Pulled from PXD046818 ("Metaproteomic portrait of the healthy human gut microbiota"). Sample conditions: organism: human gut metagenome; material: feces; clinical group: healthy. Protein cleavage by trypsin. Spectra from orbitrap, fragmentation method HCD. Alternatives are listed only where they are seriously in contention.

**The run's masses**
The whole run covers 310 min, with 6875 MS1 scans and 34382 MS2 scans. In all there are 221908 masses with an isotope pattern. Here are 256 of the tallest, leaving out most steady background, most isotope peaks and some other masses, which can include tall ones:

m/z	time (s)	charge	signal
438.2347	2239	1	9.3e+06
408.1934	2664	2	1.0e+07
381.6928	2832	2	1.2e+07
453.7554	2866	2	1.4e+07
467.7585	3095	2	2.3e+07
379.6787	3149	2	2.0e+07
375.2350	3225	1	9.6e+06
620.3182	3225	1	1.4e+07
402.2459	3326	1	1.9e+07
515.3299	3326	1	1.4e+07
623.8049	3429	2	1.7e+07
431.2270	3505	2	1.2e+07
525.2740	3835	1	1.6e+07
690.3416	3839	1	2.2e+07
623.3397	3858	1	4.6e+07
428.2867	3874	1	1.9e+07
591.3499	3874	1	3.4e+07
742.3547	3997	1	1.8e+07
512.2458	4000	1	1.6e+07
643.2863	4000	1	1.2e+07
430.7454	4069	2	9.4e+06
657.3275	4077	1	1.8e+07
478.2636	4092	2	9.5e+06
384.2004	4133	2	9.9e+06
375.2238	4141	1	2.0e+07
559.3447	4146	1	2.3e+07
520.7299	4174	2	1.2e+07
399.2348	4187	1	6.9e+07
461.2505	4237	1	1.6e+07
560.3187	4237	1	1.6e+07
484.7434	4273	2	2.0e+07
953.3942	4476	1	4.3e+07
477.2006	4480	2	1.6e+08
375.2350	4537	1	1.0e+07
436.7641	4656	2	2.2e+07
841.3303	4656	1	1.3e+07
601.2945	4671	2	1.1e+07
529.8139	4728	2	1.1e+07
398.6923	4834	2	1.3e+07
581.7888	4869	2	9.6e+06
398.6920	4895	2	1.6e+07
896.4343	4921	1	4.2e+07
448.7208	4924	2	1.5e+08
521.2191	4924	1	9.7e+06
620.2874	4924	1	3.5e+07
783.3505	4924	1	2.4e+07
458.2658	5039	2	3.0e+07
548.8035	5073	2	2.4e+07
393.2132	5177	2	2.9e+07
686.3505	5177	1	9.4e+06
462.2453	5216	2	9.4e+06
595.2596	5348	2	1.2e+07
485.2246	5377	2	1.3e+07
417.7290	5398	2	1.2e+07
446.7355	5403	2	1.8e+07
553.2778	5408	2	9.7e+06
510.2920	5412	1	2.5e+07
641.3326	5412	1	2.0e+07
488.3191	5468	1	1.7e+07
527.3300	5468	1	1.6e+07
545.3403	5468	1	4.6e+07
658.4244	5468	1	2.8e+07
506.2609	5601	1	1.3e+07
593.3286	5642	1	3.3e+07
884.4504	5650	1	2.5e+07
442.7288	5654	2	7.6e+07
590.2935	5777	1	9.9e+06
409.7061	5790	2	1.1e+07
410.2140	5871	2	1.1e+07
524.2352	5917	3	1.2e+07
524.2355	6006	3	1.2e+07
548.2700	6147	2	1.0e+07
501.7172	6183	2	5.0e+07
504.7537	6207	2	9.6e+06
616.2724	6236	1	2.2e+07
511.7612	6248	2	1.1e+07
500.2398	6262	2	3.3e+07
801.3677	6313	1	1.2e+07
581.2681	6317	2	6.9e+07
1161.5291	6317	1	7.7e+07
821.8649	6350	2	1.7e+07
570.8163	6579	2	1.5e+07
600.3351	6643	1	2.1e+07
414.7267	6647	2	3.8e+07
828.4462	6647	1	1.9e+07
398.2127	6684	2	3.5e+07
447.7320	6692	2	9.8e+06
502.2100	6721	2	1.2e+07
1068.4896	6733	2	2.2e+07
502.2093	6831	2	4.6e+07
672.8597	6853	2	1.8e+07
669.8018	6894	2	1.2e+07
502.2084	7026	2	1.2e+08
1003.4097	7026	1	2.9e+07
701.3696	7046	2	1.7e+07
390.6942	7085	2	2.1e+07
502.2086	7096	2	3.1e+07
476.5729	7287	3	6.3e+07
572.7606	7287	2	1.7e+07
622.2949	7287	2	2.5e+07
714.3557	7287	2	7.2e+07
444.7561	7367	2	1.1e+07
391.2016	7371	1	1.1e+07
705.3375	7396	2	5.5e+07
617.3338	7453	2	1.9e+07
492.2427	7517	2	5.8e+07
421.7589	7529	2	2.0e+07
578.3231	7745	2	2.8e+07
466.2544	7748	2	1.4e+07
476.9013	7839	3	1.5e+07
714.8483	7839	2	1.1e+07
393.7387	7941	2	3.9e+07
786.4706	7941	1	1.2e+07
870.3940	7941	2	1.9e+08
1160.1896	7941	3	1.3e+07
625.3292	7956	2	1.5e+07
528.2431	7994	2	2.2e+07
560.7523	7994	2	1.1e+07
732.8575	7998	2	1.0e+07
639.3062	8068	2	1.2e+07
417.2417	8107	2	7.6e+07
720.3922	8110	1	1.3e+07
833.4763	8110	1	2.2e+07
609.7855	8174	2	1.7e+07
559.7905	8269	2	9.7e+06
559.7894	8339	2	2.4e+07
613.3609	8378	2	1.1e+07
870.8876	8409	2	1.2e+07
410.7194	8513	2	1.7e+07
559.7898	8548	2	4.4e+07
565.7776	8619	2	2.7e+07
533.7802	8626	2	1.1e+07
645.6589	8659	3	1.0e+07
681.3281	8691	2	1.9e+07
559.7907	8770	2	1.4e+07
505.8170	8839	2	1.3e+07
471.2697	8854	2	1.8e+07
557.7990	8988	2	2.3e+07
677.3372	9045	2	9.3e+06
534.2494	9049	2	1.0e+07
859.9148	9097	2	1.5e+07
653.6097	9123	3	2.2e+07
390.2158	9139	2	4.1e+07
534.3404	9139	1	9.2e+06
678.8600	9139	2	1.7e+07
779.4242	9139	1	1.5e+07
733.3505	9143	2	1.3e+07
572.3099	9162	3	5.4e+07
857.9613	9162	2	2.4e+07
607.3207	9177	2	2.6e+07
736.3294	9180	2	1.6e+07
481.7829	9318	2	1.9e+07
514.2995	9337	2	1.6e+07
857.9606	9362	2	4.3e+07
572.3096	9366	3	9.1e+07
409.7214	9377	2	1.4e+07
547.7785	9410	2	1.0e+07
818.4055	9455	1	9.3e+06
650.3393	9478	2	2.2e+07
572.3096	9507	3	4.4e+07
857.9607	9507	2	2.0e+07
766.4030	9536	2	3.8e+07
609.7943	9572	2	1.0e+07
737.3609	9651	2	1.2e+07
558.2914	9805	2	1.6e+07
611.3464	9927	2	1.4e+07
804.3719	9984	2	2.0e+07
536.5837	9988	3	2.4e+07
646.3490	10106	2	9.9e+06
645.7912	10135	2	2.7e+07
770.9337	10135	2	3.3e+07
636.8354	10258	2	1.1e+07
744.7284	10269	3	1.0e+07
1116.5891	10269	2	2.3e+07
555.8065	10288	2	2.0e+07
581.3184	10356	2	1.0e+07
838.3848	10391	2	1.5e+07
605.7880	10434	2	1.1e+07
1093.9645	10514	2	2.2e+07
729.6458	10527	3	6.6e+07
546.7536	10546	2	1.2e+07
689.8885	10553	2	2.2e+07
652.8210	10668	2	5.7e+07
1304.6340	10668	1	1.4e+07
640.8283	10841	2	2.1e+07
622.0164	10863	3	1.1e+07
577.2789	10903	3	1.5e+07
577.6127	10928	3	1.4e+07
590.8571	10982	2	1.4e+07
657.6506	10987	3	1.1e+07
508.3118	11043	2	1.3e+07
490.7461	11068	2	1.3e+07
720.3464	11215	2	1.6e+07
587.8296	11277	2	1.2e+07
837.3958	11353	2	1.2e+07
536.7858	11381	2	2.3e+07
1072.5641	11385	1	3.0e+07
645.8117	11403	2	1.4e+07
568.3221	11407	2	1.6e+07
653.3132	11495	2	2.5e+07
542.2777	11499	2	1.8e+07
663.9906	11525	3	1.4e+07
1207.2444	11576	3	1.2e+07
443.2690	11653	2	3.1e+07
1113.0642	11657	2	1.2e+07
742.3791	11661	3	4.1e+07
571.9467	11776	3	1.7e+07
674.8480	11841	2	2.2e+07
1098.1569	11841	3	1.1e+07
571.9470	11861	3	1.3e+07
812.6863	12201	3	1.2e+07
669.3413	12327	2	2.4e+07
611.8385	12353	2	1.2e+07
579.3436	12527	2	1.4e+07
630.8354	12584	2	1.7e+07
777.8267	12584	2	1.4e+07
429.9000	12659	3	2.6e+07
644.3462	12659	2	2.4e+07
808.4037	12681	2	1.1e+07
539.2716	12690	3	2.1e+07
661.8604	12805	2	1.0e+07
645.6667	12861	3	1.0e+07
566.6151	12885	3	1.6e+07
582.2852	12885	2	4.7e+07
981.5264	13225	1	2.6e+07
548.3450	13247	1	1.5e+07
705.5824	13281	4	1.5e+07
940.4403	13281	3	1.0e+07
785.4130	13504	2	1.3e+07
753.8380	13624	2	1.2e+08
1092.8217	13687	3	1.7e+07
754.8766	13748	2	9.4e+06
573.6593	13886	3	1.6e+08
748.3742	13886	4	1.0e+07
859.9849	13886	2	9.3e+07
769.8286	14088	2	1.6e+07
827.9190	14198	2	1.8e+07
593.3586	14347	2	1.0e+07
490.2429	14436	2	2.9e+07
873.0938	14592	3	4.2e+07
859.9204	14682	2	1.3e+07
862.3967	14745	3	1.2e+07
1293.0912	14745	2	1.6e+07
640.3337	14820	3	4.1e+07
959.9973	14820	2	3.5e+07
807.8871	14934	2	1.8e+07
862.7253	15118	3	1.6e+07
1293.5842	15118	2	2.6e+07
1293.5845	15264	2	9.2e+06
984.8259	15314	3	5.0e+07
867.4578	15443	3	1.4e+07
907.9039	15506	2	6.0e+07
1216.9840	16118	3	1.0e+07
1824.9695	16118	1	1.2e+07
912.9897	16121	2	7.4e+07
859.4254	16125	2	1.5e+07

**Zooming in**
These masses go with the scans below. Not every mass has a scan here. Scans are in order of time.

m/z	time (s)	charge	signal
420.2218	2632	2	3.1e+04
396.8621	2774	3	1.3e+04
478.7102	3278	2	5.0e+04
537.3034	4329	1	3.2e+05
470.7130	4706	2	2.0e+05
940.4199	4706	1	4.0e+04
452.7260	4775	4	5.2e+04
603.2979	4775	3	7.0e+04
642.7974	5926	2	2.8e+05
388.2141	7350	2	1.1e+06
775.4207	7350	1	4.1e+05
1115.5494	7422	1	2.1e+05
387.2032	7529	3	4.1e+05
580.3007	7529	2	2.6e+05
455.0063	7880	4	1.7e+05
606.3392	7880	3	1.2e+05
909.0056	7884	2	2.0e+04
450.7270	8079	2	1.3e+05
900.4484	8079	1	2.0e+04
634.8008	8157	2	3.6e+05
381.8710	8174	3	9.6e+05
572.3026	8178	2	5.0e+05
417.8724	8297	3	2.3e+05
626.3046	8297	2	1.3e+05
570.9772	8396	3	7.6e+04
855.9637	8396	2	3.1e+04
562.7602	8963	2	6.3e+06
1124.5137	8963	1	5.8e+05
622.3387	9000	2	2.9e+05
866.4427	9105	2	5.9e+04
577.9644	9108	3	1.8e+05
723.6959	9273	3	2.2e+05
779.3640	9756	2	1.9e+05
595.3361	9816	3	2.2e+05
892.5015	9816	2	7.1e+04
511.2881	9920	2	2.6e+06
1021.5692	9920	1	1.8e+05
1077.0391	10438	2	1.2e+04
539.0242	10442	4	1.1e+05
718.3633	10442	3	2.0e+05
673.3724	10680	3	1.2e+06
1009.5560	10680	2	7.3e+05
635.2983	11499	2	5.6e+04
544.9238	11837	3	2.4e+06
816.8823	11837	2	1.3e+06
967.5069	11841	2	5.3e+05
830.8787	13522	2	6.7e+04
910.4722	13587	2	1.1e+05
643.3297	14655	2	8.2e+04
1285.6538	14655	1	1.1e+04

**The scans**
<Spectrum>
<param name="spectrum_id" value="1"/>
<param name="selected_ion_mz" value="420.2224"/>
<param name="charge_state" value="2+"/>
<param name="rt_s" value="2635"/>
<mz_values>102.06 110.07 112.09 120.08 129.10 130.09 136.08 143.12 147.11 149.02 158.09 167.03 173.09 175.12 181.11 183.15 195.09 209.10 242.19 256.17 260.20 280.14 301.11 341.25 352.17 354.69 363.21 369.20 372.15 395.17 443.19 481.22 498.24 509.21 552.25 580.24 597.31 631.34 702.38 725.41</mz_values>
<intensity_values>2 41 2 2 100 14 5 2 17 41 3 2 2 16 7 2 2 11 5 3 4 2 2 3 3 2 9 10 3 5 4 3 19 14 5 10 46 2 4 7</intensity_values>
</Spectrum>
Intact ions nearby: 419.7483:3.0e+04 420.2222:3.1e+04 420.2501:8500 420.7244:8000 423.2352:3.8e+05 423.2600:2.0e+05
Peaks accounted for:
y1 147.11
y2 260.20
y6 631.34
y7 702.38
b2 209.10
b3 280.14
b4 395.17
b5 509.21
y1-H2O 129.10
y1-NH3 130.09
y2-H2O 242.19
a2 181.11
a5 481.22
internal-ADN 301.11
internal-AADN 372.15
immonium H 110.07
Leading candidate: HAADNALK (prob. 99%)

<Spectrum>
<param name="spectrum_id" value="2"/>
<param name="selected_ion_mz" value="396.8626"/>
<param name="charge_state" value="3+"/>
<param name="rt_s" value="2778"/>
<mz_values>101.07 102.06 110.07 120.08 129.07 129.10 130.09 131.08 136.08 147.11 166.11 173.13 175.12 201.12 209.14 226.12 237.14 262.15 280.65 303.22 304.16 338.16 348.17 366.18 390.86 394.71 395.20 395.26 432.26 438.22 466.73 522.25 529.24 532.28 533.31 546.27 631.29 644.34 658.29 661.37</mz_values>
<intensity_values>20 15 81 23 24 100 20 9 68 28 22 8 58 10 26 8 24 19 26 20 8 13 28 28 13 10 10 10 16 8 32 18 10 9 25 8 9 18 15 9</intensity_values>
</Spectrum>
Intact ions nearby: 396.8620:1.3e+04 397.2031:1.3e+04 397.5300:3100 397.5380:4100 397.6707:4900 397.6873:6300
Peaks accounted for: no assignments
Leading candidate: no peptide assigned

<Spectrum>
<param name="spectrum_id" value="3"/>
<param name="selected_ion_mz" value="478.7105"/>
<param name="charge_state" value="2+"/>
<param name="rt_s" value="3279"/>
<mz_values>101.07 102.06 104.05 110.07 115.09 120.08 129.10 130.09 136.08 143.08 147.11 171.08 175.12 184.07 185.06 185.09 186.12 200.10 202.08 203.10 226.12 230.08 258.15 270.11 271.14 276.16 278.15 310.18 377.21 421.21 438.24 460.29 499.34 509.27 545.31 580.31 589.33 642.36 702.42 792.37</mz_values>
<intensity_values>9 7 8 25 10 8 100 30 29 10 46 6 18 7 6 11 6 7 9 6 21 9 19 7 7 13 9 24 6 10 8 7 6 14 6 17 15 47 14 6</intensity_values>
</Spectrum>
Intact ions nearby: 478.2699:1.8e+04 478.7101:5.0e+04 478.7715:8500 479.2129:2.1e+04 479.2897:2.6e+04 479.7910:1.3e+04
Peaks accounted for:
y1 147.11
y2 310.18
y3 438.24
y4 509.27
y5 580.31
b2 230.08
y1-H2O 129.10
y1-NH3 130.09
y3-NH3 421.21
a2 202.08
internal-AAQ 271.14
immonium Q 101.07
immonium M 104.05
immonium Y 136.08
Leading candidate: NDM[Oxidation]AAQYK (prob. 99%)

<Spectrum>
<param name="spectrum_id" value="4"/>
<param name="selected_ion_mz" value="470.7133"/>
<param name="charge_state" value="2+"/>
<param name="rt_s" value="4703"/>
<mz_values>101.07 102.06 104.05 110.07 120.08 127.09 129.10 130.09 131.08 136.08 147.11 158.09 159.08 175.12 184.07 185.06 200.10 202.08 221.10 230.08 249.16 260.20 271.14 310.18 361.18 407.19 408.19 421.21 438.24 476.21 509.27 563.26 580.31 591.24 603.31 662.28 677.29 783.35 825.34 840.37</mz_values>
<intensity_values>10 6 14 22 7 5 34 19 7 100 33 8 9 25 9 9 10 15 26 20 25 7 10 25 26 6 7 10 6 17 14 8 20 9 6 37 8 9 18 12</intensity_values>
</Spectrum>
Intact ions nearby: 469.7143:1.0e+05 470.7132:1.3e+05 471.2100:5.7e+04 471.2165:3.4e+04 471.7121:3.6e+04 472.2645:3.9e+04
Compared with scan 3, the neutral mass is about 15.99 Da lighter. Recurring here: scan 3's b2, y1, y2, y3, y4 and y5.
Peaks accounted for:
y1 147.11
y2 310.18
y3 438.24
y4 509.27
y5 580.31
b2 230.08
y1-H2O 129.10
y1-NH3 130.09
y3-NH3 421.21
a2 202.08
internal-AQ 200.10
internal-AAQ 271.14
immonium Q 101.07
immonium M 104.05
immonium Y 136.08
Leading candidate: NDMAAQYK (prob. 99%)

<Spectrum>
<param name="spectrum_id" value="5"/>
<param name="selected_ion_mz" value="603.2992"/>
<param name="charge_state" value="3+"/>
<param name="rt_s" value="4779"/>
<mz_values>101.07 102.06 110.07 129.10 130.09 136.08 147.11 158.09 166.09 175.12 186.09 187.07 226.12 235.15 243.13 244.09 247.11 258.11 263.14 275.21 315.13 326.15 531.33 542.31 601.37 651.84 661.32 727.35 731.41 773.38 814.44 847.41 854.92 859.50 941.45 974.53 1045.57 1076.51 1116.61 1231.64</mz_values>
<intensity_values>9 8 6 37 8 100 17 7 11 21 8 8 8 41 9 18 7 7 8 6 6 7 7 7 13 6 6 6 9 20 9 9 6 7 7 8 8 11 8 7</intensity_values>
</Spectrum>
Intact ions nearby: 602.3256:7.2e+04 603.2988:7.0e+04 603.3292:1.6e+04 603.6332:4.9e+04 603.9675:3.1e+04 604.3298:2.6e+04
Peaks accounted for:
y1 147.11
y2 275.21
y5 531.33
y7 731.41
y8 859.50
y9 974.53
y10 1045.57
y11 1116.61
y12 1231.64
y13^2 651.84
y16^2 773.38
y17^2 854.92
b2 263.14
y1-H2O 129.10
y1-NH3 130.09
a2 235.15
internal-AN-CO 158.09
internal-AN 186.09
internal-GE 187.07
internal-GGE 244.09
internal-GEA 258.11
internal-GGEA 315.13
immonium E 102.06
immonium Y 136.08
Leading candidate: VYGGEADAADKAEAANKK (prob. 99%)

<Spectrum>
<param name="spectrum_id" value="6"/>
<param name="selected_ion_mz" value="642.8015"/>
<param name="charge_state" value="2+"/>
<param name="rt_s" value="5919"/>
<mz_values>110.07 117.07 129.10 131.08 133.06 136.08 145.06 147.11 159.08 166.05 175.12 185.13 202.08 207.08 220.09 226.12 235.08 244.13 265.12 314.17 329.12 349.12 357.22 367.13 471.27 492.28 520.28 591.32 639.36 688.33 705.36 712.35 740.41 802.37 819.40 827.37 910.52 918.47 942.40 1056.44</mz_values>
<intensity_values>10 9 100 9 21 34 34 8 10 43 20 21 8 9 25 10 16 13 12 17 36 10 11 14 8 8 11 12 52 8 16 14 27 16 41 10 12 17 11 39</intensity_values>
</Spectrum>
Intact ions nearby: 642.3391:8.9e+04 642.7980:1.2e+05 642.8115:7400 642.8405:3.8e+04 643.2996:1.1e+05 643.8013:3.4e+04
Peaks accounted for:
y2 133.06
y3 220.09
y4 367.13
b2 244.13
b3 357.22
b4 520.28
b5 591.32
b6 705.36
b7 819.40
b8 918.47
y3-H2O 202.08
y4-H2O 349.12
b2-H2O 226.12
b6-NH3 688.33
b7-NH3 802.37
a4 492.28
immonium Y 136.08
Leading candidate: KDLYANNVM[Oxidation]SGG (prob. 99%)

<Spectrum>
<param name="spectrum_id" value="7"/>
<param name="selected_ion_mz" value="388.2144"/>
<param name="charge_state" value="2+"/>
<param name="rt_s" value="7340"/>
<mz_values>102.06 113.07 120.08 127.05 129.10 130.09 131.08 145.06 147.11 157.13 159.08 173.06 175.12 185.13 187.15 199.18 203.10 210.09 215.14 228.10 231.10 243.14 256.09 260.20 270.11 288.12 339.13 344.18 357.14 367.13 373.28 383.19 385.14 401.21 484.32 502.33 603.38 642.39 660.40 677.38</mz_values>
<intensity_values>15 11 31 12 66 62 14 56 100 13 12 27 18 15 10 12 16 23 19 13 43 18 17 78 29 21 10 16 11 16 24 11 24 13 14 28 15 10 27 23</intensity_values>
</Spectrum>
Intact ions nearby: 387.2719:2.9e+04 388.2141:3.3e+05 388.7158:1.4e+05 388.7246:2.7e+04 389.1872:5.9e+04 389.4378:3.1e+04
Peaks accounted for:
y1 147.11
y2 260.20
y3 373.28
y4 502.33
y5 603.38
y6 660.40
b2 173.06
y1-H2O 129.10
y1-NH3 130.09
y4-H2O 484.32
y6-H2O 642.39
b3-H2O 256.09
b4-H2O 385.14
a2 145.06
internal-GT-CO 131.08
internal-GT 159.08
internal-TE-CO 203.10
internal-EI-CO 215.14
internal-TE 231.10
internal-EI 243.14
internal-GTE-H2O 270.11
internal-GTE 288.12
internal-TEI 344.18
internal-GTEI 401.21
immonium E 102.06
Leading candidate: N[Deamidated]GTEILK (prob. 99%)

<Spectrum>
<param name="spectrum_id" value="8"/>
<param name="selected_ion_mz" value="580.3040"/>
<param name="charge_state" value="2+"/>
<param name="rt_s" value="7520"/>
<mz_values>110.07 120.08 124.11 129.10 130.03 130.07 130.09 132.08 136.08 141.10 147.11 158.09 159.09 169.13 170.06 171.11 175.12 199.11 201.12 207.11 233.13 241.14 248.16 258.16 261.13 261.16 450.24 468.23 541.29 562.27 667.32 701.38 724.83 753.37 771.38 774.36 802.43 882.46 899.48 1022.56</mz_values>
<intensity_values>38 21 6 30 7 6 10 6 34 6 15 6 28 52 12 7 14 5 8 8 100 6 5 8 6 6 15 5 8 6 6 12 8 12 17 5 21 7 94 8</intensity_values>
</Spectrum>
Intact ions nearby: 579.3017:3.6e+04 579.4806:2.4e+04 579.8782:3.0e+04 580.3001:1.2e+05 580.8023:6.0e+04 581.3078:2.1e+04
Peaks accounted for:
y1 147.11
y5 701.38
y6 802.43
y7 899.48
y7^2 450.24
b2 261.13
y1-H2O 129.10
y1-NH3 130.09
y7-NH3 882.46
a2 233.13
internal-PT-CO 171.11
internal-PT 199.11
internal-PTWR 541.29
internal-PTWRPD 753.37
immonium W 159.09
Leading candidate: M[Oxidation]LPTWRPDK (prob. 99%)

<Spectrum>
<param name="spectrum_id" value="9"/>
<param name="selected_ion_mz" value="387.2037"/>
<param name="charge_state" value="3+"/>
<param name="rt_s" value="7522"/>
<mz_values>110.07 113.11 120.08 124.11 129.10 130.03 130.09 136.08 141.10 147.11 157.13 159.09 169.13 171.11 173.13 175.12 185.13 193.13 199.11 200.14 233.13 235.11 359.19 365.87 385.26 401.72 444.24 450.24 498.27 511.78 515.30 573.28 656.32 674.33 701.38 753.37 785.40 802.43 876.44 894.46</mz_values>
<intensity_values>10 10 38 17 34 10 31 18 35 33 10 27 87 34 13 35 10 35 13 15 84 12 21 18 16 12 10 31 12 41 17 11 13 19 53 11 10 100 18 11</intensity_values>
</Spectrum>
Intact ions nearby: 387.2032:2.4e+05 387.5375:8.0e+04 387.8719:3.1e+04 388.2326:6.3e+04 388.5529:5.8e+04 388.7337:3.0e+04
The same neutral mass as scan 8, at another charge and at about the same time. The peaks in common include scan 8's y1, y5, y6 and y7^2.
Peaks accounted for:
y1 147.11
y3 359.19
y4 515.30
y5 701.38
y6 802.43
y6^2 401.72
y7^2 450.24
y1-H2O 129.10
y1-NH3 130.09
y4-NH3 498.27
y6-NH3 785.40
a2 233.13
precursor-CH4SO^3 365.87
internal-PT-CO 171.11
internal-PT 199.11
internal-TWR 444.24
internal-PTWRPD 753.37
immonium W 159.09
Leading candidate: M[Oxidation]LPTWRPDK (prob. 99%)

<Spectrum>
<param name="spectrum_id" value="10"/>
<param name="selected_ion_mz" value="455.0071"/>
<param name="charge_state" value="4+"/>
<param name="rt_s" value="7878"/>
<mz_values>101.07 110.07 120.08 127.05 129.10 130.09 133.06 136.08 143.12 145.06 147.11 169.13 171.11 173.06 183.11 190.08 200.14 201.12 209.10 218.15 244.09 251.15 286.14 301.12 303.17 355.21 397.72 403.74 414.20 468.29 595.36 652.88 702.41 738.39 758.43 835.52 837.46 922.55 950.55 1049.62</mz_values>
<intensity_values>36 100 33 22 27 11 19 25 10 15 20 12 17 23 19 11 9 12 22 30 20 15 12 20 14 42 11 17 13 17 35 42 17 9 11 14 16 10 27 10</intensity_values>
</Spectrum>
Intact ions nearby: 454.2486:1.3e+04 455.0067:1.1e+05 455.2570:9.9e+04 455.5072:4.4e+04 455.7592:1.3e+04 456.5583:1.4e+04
Peaks accounted for:
y1 147.11
y2 218.15
y3 355.21
y4 468.29
y11^2 595.36
y12^2 652.88
y13^2 702.41
b2 171.11
b3 286.14
b4 414.20
y1-H2O 129.10
y1-NH3 130.09
y2-H2O 200.14
y2-NH3 201.12
a2 143.12
internal-GD-CO 145.06
internal-GD 173.06
internal-HA 209.10
internal-DQ 244.09
internal-IH 251.15
internal-GDQ 301.12
immonium Q 101.07
immonium H 110.07
Leading candidate: LGDQVDGQRPLAVIHAK (prob. 99%)

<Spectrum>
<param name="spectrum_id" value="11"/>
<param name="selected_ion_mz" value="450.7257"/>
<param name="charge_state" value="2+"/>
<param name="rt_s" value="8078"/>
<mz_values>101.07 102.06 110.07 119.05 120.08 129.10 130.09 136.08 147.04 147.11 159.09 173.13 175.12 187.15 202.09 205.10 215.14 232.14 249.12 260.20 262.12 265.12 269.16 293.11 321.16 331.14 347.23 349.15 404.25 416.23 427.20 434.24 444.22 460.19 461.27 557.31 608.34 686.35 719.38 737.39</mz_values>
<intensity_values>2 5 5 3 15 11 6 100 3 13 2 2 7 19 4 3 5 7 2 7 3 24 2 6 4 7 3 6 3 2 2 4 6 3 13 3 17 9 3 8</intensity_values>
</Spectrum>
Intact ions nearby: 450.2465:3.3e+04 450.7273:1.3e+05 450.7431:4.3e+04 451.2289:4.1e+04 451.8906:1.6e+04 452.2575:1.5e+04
Peaks accounted for:
y1 147.11
y2 260.20
y3 347.23
y4 404.25
y5 461.27
y6 608.34
y7 737.39
b2 293.11
y1-H2O 129.10
y1-NH3 130.09
y7-H2O 719.38
a2 265.12
internal-FG 205.10
internal-FGG 262.12
internal-FGGS 349.15
immonium E 102.06
immonium F 120.08
immonium Y 136.08
Leading candidate: YEFGGSIK (prob. 99%)

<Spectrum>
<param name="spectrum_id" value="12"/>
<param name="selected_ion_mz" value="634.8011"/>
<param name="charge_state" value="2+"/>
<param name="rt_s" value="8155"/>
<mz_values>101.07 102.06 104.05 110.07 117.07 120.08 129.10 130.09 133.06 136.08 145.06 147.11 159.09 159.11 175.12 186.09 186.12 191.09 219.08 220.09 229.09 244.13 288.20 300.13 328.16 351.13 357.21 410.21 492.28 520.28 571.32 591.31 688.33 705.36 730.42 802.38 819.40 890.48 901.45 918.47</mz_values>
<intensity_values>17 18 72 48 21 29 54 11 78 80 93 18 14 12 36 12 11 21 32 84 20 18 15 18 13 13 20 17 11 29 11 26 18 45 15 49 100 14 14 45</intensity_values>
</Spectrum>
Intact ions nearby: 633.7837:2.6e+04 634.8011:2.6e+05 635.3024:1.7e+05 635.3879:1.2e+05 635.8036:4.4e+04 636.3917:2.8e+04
Against scan 6, the neutral mass is about 16.00 Da lighter. Shared peaks include scan 6's b3, b4, b5, b6, b7, b8, y2 and y3. Moved by the same mass: that scan's y4 to 351.13.
Peaks accounted for:
y2 133.06
y3 220.09
y4 351.13
b2 244.13
b3 357.21
b4 520.28
b5 591.31
b6 705.36
b7 819.40
b7^2 410.21
b8 918.47
b6-NH3 688.33
b7-NH3 802.38
b8-NH3 901.45
a4 492.28
a8 890.48
internal-SG-CO 117.07
internal-SG 145.06
internal-AN 186.09
internal-MS-CO 191.09
internal-MS 219.08
internal-NN 229.09
internal-ANN 300.13
internal-NNV 328.16
immonium M 104.05
immonium Y 136.08
Leading candidate: KDLYANNVMSGG (prob. 99%)

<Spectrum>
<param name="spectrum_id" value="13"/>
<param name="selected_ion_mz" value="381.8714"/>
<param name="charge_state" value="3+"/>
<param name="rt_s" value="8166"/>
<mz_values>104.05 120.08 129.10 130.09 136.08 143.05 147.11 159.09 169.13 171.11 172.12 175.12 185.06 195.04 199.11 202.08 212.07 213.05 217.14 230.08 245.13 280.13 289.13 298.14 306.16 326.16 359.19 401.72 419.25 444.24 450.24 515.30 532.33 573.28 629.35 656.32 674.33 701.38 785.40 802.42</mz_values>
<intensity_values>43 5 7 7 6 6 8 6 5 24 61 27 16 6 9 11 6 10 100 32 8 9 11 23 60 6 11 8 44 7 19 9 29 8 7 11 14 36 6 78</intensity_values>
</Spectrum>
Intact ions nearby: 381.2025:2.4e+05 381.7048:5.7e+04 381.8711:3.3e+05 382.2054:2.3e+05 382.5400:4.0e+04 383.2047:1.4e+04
Against scan 9, this peptide measures about 16.00 Da lighter. Recurring here: that scan's y1, y3, y4, y5, y6, y6^2 and y7^2.
Peaks accounted for:
y1 147.11
y3 359.19
y4 515.30
y5 701.38
y6 802.42
y6^2 401.72
y7^2 450.24
b2 245.13
y1-H2O 129.10
y1-NH3 130.09
a2 217.14
internal-PT-CO 171.11
internal-PT 199.11
internal-TWR 444.24
immonium M 104.05
immonium W 159.09
Leading candidate: MLPTWRPDK (prob. 99%)

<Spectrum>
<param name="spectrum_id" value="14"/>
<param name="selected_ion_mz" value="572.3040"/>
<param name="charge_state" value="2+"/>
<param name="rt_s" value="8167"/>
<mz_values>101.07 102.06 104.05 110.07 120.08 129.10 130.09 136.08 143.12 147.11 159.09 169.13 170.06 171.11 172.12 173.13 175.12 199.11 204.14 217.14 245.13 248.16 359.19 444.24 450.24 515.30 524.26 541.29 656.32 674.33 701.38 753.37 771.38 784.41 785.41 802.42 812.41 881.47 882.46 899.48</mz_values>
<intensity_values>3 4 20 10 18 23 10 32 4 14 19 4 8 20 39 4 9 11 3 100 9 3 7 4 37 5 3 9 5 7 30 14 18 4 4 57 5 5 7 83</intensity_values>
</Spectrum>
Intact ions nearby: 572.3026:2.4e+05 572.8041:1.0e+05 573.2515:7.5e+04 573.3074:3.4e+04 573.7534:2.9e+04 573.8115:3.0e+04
The same neutral mass as scan 13, at another charge and at about the same time. Shared peaks include scan 13's b2, y1, y3, y4, y5, y6 and y7^2.
Peaks accounted for:
y1 147.11
y3 359.19
y4 515.30
y5 701.38
y6 802.42
y7 899.48
y7^2 450.24
b2 245.13
y1-H2O 129.10
y1-NH3 130.09
y6-H2O 784.41
y7-H2O 881.47
a2 217.14
internal-PT-CO 171.11
internal-PT 199.11
internal-TWR 444.24
internal-PTWR 541.29
internal-PTWRPD 753.37
immonium M 104.05
immonium W 159.09
Leading candidate: MLPTWRPDK (prob. 99%)

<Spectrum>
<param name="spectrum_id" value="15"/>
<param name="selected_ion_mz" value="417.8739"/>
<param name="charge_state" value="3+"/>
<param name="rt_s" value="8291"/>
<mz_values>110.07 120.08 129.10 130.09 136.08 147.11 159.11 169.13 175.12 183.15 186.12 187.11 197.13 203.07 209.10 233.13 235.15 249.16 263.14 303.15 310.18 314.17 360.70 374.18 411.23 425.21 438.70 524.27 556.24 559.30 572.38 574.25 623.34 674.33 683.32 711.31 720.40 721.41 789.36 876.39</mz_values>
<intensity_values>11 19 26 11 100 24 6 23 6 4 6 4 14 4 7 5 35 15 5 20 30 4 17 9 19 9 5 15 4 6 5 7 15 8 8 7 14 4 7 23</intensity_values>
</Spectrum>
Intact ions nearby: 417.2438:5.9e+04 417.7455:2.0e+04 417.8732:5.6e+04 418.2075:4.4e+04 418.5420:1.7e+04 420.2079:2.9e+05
Peaks accounted for:
y2 303.15
y3 374.18
y5 559.30
y6 674.33
y7 789.36
y8 876.39
y8^2 438.70
a2 249.16
immonium H 110.07
immonium F 120.08
immonium Y 136.08
Leading candidate: IYVSDDGKAHF (prob. 99%)

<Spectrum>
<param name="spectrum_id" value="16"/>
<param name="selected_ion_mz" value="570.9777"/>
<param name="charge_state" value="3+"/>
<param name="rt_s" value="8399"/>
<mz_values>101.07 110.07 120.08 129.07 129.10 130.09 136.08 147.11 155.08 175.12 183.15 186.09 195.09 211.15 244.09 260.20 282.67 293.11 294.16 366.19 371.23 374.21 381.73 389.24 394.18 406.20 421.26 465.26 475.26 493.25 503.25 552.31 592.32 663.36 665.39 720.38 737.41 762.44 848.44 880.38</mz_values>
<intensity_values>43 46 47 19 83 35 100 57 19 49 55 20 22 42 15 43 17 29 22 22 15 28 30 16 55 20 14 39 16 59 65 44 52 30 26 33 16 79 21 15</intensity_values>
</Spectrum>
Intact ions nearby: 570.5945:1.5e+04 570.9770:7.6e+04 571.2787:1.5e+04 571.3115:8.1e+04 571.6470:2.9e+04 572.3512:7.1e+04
Peaks accounted for:
y1 147.11
y2 260.20
y3 389.24
y4 552.31
y5 665.39
y6 762.44
y6^2 381.73
b4 394.18
b5 493.25
b6 592.32
b7 663.36
b8 720.38
b9 848.44
y1-H2O 129.10
y1-NH3 130.09
y3-H2O 371.23
a4 366.19
a5 465.26
internal-AG 129.07
internal-PL-CO 183.15
internal-QG 186.09
internal-GH 195.09
internal-PL 211.15
internal-YE 293.11
internal-GHV 294.16
internal-PLY 374.21
internal-LYE 406.20
internal-TPLY 475.26
internal-PLYE 503.25
immonium Q 101.07
immonium H 110.07
immonium Y 136.08
Leading candidate: AQGHVVAGQTPLYEIK (prob. 99%)

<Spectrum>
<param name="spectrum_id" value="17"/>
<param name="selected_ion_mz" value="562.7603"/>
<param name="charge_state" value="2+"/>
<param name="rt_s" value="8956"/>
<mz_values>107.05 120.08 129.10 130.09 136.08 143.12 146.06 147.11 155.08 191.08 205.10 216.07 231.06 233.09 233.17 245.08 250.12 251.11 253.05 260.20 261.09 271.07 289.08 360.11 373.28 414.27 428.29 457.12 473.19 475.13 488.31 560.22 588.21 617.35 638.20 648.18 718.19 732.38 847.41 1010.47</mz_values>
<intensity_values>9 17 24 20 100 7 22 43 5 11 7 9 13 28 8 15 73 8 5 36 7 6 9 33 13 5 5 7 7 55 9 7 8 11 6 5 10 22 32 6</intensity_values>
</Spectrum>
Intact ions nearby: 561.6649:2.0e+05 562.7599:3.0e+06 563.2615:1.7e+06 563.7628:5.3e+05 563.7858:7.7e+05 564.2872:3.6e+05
Peaks accounted for:
y1 147.11
y2 260.20
y3 373.28
y4 488.31
y5 617.35
y6 732.38
y7 847.41
y8 1010.47
y1-H2O 129.10
y1-NH3 130.09
b2-NH3 261.09
a2 250.12
internal-DD 231.06
internal-DE 245.08
internal-DDE 360.11
internal-DEDI 473.19
internal-DDED 475.13
immonium Y 136.08
Leading candidate: NYDDEDILK (prob. 99%)

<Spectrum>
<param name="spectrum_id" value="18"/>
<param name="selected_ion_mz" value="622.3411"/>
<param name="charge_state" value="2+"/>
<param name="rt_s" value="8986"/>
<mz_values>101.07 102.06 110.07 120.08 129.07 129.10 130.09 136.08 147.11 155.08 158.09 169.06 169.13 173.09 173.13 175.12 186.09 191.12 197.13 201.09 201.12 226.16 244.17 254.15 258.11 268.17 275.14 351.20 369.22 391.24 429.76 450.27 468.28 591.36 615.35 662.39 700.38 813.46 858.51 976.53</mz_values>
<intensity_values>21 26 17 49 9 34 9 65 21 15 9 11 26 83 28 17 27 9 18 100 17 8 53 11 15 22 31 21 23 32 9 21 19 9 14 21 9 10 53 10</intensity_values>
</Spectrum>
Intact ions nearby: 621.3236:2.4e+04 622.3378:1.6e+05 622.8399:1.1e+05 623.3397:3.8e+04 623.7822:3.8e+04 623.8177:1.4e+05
Peaks accounted for:
y1 147.11
y2 244.17
y3 391.24
y5 591.36
y6 662.39
y8 858.51
y8^2 429.76
b2 201.09
b3 258.11
y1-H2O 129.10
y1-NH3 130.09
y2-H2O 226.16
a2 173.09
internal-GQ-CO 158.09
internal-PV-CO 169.13
internal-TV-CO 173.13
internal-GQ 186.09
internal-PV 197.13
internal-TV 201.12
internal-PVA 268.17
internal-PVAT 369.22
internal-PVATV 468.28
internal-PVATVF 615.35
immonium Q 101.07
immonium E 102.06
immonium F 120.08
Leading candidate: AEGQPVATVFPK (prob. 99%)

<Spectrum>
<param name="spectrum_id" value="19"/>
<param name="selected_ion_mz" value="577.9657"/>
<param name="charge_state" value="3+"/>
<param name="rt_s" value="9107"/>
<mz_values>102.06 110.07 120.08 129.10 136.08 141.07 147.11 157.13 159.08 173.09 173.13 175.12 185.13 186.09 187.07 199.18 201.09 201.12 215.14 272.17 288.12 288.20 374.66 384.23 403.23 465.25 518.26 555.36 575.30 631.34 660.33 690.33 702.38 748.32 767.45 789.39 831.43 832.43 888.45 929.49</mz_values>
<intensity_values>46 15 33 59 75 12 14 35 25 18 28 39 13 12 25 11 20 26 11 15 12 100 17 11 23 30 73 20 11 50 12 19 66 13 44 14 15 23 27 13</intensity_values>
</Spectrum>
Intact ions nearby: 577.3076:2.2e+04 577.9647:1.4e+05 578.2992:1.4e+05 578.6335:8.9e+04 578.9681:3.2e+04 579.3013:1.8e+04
Peaks accounted for:
y1 175.12
y2 288.20
y3 403.23
y4 518.26
y5 631.34
y6 702.38
y7 831.43
y8 888.45
a2 201.12
internal-TGE 288.12
immonium E 102.06
Leading candidate: LDKVTGETGEAIDDLR (prob. 99%)

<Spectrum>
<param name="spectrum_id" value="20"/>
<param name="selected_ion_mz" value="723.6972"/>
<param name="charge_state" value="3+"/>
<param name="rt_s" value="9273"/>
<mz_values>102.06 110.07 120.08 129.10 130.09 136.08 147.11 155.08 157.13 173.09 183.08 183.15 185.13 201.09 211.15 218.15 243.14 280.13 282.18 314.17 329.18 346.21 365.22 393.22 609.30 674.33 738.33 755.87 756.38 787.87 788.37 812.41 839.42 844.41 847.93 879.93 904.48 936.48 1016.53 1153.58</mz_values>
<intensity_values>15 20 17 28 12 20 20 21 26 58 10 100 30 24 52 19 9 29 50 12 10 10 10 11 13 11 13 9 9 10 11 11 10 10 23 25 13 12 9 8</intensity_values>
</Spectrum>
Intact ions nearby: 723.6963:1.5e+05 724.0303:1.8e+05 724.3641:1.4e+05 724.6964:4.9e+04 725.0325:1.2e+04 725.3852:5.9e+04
Peaks accounted for:
y1 147.11
y2 218.15
y3 346.21
y6 738.33
y10^2 609.30
y13^2 787.87
y14^2 844.41
y15^2 879.93
y16^2 936.48
b2 201.09
y1-H2O 129.10
y1-NH3 130.09
y3-NH3 329.18
y6-CH4SO 674.33
y9-CH4SO 1016.53
y10-CH4SO 1153.58
y13-CH4SO^2 755.87
y14-CH4SO^2 812.41
y15-CH4SO^2 847.93
y16-CH4SO^2 904.48
b2-H2O 183.08
b3-H2O 280.13
b4-H2O 393.22
a1 102.06
a2 173.09
internal-APL 282.18
internal-AIE 314.17
immonium H 110.07
y13-CH4SO^2 13C 756.38
y13^2 13C 788.37
Leading candidate: EAPLAIELDHDKVM[Oxidation]NMQAK (prob. 80%); alternatively EAPLAIELDHDKVMNM[Oxidation]QAK (prob. 15%)

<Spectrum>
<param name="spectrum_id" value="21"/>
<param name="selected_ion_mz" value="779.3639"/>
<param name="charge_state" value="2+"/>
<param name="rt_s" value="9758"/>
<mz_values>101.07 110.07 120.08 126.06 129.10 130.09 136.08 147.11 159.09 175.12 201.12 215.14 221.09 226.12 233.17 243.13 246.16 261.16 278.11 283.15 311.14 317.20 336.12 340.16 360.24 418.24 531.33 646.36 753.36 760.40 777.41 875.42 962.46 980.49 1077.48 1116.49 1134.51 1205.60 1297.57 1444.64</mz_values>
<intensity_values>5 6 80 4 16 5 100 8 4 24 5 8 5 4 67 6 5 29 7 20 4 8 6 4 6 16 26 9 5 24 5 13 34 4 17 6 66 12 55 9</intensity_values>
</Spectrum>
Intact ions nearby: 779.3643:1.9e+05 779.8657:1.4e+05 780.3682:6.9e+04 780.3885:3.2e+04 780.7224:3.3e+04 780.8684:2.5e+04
Peaks accounted for:
y1 175.12
y2 246.16
y3 317.20
y4 418.24
y5 531.33
y6 646.36
y7 760.40
y8 875.42
y9 962.46
y10 1077.48
y11 1134.51
y12 1297.57
y13 1444.64
b2 261.16
y11-H2O 1116.49
a2 233.17
internal-IT 215.14
internal-YG 221.09
internal-FY-CO 283.15
internal-FY 311.14
internal-YGD 336.12
immonium F 120.08
immonium Y 136.08
Leading candidate: IFYGDSDNDITAAR (prob. 99%)

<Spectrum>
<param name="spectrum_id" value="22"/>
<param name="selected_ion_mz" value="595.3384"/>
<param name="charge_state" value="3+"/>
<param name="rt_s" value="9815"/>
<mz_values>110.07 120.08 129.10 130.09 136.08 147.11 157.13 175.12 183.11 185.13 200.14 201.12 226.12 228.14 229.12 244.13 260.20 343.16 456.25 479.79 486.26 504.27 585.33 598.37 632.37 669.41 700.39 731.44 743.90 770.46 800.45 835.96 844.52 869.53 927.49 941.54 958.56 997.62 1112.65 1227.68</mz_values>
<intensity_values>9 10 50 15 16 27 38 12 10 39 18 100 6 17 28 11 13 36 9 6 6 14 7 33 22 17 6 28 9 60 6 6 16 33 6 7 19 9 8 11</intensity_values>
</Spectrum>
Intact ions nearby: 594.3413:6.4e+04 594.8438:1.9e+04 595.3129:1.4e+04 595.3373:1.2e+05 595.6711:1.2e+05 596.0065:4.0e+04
Peaks accounted for:
y1 175.12
y5 598.37
y6 669.41
y7 770.46
y8 869.53
y9 997.62
y10 1112.65
y11 1227.68
y13^2 700.39
y14^2 743.90
y15^2 800.45
y16^2 835.96
b2 185.13
a2 157.13
Leading candidate: IALSTADDKVTAPVNIR (prob. 99%)

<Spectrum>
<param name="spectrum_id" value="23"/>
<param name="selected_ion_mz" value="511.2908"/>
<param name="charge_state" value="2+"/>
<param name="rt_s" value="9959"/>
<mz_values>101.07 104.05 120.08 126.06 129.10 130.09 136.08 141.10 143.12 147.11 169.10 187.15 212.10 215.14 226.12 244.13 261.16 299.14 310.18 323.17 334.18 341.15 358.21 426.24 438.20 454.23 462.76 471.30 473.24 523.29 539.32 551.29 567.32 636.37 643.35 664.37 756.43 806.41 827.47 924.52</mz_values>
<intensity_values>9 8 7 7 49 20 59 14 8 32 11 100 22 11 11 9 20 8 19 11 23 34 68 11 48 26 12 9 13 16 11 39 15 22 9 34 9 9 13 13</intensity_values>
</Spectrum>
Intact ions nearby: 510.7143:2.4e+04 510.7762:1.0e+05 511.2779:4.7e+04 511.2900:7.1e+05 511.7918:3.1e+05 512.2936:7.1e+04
Peaks accounted for:
y1 147.11
y2 261.16
y3 358.21
y4 471.30
y7 756.43
y8 827.47
y9 924.52
y9^2 462.76
b4 323.17
b5 438.20
b6 551.29
b7 664.37
y1-H2O 129.10
y1-NH3 130.09
y2-NH3 244.13
a6 523.29
a7 636.37
internal-PAG 226.12
internal-PAGD 341.15
internal-PAGDI 454.23
internal-PAGDIL 567.32
Leading candidate: PPAGDILPNK (prob. 99%)

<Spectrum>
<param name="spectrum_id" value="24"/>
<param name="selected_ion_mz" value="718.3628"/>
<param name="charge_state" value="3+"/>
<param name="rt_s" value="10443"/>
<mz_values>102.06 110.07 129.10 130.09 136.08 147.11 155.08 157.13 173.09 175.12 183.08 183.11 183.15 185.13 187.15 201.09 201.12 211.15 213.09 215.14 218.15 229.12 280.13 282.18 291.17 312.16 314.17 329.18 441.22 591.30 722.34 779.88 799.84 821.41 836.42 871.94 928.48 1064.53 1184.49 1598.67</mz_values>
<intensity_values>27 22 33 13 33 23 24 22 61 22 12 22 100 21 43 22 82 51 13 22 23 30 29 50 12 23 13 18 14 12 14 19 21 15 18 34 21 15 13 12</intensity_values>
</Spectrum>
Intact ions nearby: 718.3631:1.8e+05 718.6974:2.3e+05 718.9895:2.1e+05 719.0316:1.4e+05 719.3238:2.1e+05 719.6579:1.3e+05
Peaks accounted for:
y1 147.11
y2 218.15
y5 591.30
y6 722.34
y7 821.41
y9 1064.53
y13^2 779.88
y14^2 836.42
y15^2 871.94
y16^2 928.48
b2 201.09
y1-H2O 129.10
y1-NH3 130.09
y2-NH3 201.12
y3-NH3 329.18
b2-H2O 183.08
b3-H2O 280.13
a1 102.06
a2 173.09
internal-LA-CO 157.13
internal-PL-CO 183.15
internal-LA 185.13
internal-PL 211.15
internal-LD 229.12
internal-APL 282.18
internal-AIE 314.17
immonium H 110.07
Leading candidate: EAPLAIELDHDKVMNMQAK (prob. 99%)

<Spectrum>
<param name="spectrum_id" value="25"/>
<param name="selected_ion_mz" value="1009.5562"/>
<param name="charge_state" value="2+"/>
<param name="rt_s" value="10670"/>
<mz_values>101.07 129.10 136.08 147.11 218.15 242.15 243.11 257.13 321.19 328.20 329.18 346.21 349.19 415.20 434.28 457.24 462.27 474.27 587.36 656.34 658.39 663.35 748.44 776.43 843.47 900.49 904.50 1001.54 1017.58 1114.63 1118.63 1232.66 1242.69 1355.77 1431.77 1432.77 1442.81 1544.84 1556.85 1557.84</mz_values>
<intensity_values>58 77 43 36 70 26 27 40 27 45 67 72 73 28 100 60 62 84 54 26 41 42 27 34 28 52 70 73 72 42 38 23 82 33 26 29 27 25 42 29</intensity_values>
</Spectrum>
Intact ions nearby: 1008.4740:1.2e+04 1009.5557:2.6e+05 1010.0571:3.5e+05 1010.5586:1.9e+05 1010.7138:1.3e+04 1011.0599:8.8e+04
Peaks accounted for:
y1 147.11
y2 218.15
y3 346.21
y4 474.27
y5 587.36
y6 658.39
y8 843.47
y9 900.49
y10 1001.54
y11 1114.63
y13 1242.69
y14 1355.77
y15 1442.81
y16 1556.85
b3 349.19
b4 462.27
b6 663.35
b7 776.43
b9 904.50
b10 1017.58
b11 1118.63
b13 1232.66
b15 1431.77
b16 1544.84
y1-H2O 129.10
y3-H2O 328.20
y3-NH3 329.18
y4-NH3 457.24
a3 321.19
a4 434.28
a7 748.44
internal-LQ 242.15
internal-GGQ 243.11
internal-QQ 257.13
immonium Q 101.07
immonium Y 136.08
b15 13C 1432.77
Leading candidate: KGYINSLGALTGGQALQQAK (prob. 99%)

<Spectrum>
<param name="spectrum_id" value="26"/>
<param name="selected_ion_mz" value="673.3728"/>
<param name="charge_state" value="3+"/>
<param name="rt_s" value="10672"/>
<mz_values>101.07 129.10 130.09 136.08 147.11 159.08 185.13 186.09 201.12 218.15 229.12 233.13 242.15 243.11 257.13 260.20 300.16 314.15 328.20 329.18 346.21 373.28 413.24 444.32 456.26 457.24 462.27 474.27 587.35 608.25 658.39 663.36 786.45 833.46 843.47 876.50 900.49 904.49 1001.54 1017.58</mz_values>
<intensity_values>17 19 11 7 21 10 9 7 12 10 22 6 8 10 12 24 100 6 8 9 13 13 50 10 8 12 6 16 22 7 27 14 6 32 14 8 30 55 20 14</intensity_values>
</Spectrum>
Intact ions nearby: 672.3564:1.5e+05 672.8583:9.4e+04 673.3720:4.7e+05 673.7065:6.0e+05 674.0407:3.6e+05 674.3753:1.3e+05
The same neutral mass as scan 25, at another charge and at about the same time. The peaks in common include scan 25's y2, y3, y4, y5, y6, y8, y9 and y10.
Peaks accounted for:
y1 147.11
y2 218.15
y3 346.21
y4 474.27
y5 587.35
y6 658.39
y7 786.45
y8 843.47
y9 900.49
y10 1001.54
b4 462.27
b6 663.36
b8 833.46
b9 904.49
b10 1017.58
y1-H2O 129.10
y1-NH3 130.09
y2-NH3 201.12
y3-H2O 328.20
y3-NH3 329.18
y4-H2O 456.26
y4-NH3 457.24
a9 876.50
internal-TG 159.08
internal-AL 185.13
internal-GQ 186.09
internal-LQ 242.15
internal-GGQ 243.11
internal-QQ 257.13
internal-GGQA 314.15
immonium Q 101.07
immonium Y 136.08
Leading candidate: KGYINSLGALTGGQALQQAK (prob. 99%)

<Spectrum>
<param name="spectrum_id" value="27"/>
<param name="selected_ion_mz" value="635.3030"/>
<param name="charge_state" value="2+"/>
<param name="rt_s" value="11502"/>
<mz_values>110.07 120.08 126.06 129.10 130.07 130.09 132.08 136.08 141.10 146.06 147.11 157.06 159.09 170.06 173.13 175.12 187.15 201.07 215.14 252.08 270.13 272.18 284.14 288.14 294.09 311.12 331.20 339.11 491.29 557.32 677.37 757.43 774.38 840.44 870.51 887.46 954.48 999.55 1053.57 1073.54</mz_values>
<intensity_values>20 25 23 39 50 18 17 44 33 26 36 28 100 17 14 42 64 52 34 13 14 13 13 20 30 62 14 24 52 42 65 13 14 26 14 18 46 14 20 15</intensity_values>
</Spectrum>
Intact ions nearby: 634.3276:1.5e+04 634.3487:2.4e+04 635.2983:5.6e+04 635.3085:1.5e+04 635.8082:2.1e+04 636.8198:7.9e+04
Peaks accounted for:
y1 175.12
y4 557.32
y7 840.44
y9 954.48
a2 288.14
immonium W 159.09
Leading candidate: EWGGPGEPWVR (prob. 90%)

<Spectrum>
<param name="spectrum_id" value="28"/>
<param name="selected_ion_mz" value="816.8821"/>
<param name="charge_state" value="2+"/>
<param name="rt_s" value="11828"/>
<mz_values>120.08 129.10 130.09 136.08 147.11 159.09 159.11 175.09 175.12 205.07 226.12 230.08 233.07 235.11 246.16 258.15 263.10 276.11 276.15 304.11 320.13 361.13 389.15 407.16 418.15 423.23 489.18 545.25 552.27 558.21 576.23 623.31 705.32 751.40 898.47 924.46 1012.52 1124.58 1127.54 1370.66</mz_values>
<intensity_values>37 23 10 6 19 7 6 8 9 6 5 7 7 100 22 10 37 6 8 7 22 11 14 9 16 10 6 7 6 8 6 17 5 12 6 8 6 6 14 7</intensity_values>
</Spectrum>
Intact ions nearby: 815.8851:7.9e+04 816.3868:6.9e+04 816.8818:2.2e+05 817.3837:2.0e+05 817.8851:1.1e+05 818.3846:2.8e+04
Peaks accounted for:
y1 147.11
y2 276.15
y3 423.23
y4 552.27
y5 623.31
y6 751.40
y7 898.47
y8 1012.52
y9 1127.54
y12 1370.66
b2 263.10
b3 320.13
b4 407.16
y1-H2O 129.10
y1-NH3 130.09
y2-H2O 258.15
b4-H2O 389.15
a2 235.11
internal-DN 230.08
immonium F 120.08
Leading candidate: DFGSVDNFKAEFEK (prob. 99%)

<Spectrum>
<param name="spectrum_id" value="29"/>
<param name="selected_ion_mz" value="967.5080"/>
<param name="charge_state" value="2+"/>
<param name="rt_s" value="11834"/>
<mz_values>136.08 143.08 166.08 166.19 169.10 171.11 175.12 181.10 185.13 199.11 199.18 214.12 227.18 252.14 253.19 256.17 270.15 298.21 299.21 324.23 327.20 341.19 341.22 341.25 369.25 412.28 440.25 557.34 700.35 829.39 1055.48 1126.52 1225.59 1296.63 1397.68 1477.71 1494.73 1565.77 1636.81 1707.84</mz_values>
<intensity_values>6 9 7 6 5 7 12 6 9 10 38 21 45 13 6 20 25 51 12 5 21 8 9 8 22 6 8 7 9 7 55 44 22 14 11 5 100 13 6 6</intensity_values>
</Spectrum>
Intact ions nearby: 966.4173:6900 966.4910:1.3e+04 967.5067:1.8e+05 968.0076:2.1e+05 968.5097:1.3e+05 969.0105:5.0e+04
Peaks accounted for:
y1 175.12
y6 700.35
y7 829.39
y9 1055.48
y10 1126.52
y11 1225.59
y12 1296.63
y13 1397.68
y14 1494.73
y15 1565.77
y16 1636.81
y17 1707.84
b2 227.18
b3 298.21
b4 369.25
y14-NH3 1477.71
a2 199.18
internal-AA 143.08
internal-AP 169.10
internal-AV 171.11
internal-PT-H2O 181.10
internal-IA 185.13
internal-PT 199.11
internal-AAA 214.12
internal-APT-H2O 252.14
internal-IAA 256.17
internal-APT 270.15
internal-IAAA 327.20
internal-AAPT 341.19
internal-PTAVA 440.25
immonium Y 136.08
Leading candidate: LIAAAPTAVAPEESGFYAR (prob. 99%)

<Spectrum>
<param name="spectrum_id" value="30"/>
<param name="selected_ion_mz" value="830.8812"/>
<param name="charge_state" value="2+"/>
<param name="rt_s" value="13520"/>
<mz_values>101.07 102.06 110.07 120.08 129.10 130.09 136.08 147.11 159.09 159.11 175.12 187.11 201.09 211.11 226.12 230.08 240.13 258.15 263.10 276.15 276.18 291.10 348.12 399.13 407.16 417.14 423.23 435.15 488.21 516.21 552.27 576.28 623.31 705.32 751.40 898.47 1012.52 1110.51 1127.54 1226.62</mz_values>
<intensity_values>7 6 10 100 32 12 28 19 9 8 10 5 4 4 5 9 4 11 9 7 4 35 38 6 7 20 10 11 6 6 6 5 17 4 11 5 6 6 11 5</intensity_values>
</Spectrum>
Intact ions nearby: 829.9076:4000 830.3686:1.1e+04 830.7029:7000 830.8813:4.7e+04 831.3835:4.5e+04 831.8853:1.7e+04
Against scan 28, this peptide measures about 28.00 Da heavier. Shared peaks include that scan's y2, y3, y4, y5, y6, y7, y8 and y9. Shifted by that mass: that scan's b2 to 291.10, b3 to 348.12, b4 to 435.15.
Peaks accounted for:
y1 147.11
y2 276.15
y3 423.23
y4 552.27
y5 623.31
y6 751.40
y7 898.47
y8 1012.52
y9 1127.54
y10 1226.62
b2 291.10
b3 348.12
b4 435.15
y1-H2O 129.10
y1-NH3 130.09
y2-H2O 258.15
y9-NH3 1110.51
b4-H2O 417.14
b5-H2O 516.21
a2 263.10
a4 407.16
internal-SV-CO 159.11
internal-SV 187.11
internal-AE 201.09
internal-DN 230.08
immonium E 102.06
immonium F 120.08
Leading candidate: [Formyl]-DFGSVDNFKAEFEK (prob. 85%)

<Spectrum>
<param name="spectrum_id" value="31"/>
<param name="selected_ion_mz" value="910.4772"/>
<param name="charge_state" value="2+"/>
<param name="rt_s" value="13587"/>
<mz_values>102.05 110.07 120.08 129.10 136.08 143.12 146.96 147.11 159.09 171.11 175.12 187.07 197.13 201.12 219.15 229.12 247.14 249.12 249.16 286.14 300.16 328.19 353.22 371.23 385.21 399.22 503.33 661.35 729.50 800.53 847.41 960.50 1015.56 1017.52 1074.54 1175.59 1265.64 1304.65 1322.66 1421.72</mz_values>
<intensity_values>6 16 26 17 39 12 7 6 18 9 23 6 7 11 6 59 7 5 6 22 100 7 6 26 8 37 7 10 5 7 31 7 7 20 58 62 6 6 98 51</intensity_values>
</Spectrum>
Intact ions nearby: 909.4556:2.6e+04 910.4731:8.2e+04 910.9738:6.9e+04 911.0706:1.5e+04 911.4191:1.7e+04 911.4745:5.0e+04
Peaks accounted for:
y1 175.12
y6 661.35
y8 847.41
y9 960.50
y10 1017.52
y11 1074.54
y12 1175.59
y13 1322.66
y14 1421.72
b2 229.12
b3 300.16
b4 399.22
y13-H2O 1304.65
a2 201.12
a4 371.23
internal-AV-CO 143.12
internal-AV 171.11
internal-DA 187.07
internal-VF-CO 219.15
internal-VF 247.14
internal-FT 249.12
internal-DAV 286.14
internal-DAVV 385.21
immonium E 102.05
immonium F 120.08
Leading candidate: LDAVVFTGGIGENAAMVR (prob. 99%)

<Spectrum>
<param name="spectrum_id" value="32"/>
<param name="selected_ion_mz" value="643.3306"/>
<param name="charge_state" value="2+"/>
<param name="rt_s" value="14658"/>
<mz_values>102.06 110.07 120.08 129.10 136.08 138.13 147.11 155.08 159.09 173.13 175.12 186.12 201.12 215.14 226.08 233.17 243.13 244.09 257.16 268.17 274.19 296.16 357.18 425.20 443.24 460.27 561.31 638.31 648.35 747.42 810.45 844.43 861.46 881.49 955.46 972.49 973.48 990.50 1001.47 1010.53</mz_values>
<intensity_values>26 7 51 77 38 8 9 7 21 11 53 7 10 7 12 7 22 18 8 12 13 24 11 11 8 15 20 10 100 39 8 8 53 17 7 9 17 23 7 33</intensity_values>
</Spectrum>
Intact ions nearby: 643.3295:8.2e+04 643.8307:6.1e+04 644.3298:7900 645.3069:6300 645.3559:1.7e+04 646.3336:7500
Peaks accounted for:
y1 175.12
y2 274.19
y3 460.27
y4 561.31
y5 648.35
y6 747.42
y7 861.46
y8 990.50
b3 296.16
b4 425.20
b6 638.31
y2-NH3 257.16
y3-NH3 443.24
y7-NH3 844.43
y8-H2O 972.49
y8-NH3 973.48
a2 155.08
a3 268.17
internal-LE-CO 215.14
internal-EN-H2O 226.08
internal-LE 243.13
internal-EN 244.09
immonium E 102.06
immonium W 159.09
Leading candidate: [Gln->pyro-Glu]-QALENVSTWVR (prob. 99%)

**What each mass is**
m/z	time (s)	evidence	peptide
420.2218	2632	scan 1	HAADNALK
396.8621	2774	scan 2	unknown
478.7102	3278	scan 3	NDM[Oxidation]AAQYK
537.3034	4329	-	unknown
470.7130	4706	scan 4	NDMAAQYK
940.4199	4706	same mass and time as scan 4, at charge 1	NDMAAQYK
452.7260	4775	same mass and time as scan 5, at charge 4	VYGGEADAADKAEAANKK
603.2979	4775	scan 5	VYGGEADAADKAEAANKK
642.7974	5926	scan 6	KDLYANNVM[Oxidation]SGG
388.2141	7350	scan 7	N[Deamidated]GTEILK
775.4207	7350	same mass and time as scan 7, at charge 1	N[Deamidated]GTEILK
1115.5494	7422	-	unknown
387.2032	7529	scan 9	M[Oxidation]LPTWRPDK
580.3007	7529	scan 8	M[Oxidation]LPTWRPDK
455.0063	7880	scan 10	LGDQVDGQRPLAVIHAK
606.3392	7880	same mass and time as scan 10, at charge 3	LGDQVDGQRPLAVIHAK
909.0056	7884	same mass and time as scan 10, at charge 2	LGDQVDGQRPLAVIHAK
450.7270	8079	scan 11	YEFGGSIK
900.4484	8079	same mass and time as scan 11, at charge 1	YEFGGSIK
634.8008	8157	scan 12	KDLYANNVMSGG
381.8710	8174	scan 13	MLPTWRPDK
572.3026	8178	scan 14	MLPTWRPDK
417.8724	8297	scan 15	IYVSDDGKAHF
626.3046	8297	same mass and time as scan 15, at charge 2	IYVSDDGKAHF
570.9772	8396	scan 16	AQGHVVAGQTPLYEIK
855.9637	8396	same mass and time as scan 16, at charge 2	AQGHVVAGQTPLYEIK
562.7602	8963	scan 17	NYDDEDILK
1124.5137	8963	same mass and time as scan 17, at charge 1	NYDDEDILK
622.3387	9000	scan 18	AEGQPVATVFPK
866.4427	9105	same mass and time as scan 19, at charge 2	LDKVTGETGEAIDDLR
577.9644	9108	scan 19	LDKVTGETGEAIDDLR
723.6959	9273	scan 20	EAPLAIELDHDKVM[Oxidation]NMQAK (site uncertain)
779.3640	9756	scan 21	IFYGDSDNDITAAR
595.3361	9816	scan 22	IALSTADDKVTAPVNIR
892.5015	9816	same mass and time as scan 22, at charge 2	IALSTADDKVTAPVNIR
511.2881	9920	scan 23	PPAGDILPNK
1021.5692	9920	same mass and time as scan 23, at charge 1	PPAGDILPNK
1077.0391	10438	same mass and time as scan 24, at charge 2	EAPLAIELDHDKVMNMQAK
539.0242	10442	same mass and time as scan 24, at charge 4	EAPLAIELDHDKVMNMQAK
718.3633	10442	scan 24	EAPLAIELDHDKVMNMQAK
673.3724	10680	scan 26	KGYINSLGALTGGQALQQAK
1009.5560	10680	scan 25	KGYINSLGALTGGQALQQAK
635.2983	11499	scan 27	EWGGPGEPWVR
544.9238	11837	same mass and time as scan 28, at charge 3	DFGSVDNFKAEFEK
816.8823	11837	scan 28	DFGSVDNFKAEFEK
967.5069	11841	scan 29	LIAAAPTAVAPEESGFYAR
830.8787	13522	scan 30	[Formyl]-DFGSVDNFKAEFEK
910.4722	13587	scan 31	LDAVVFTGGIGENAAMVR
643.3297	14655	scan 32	[Gln->pyro-Glu]-QALENVSTWVR
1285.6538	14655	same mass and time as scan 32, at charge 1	[Gln->pyro-Glu]-QALENVSTWVR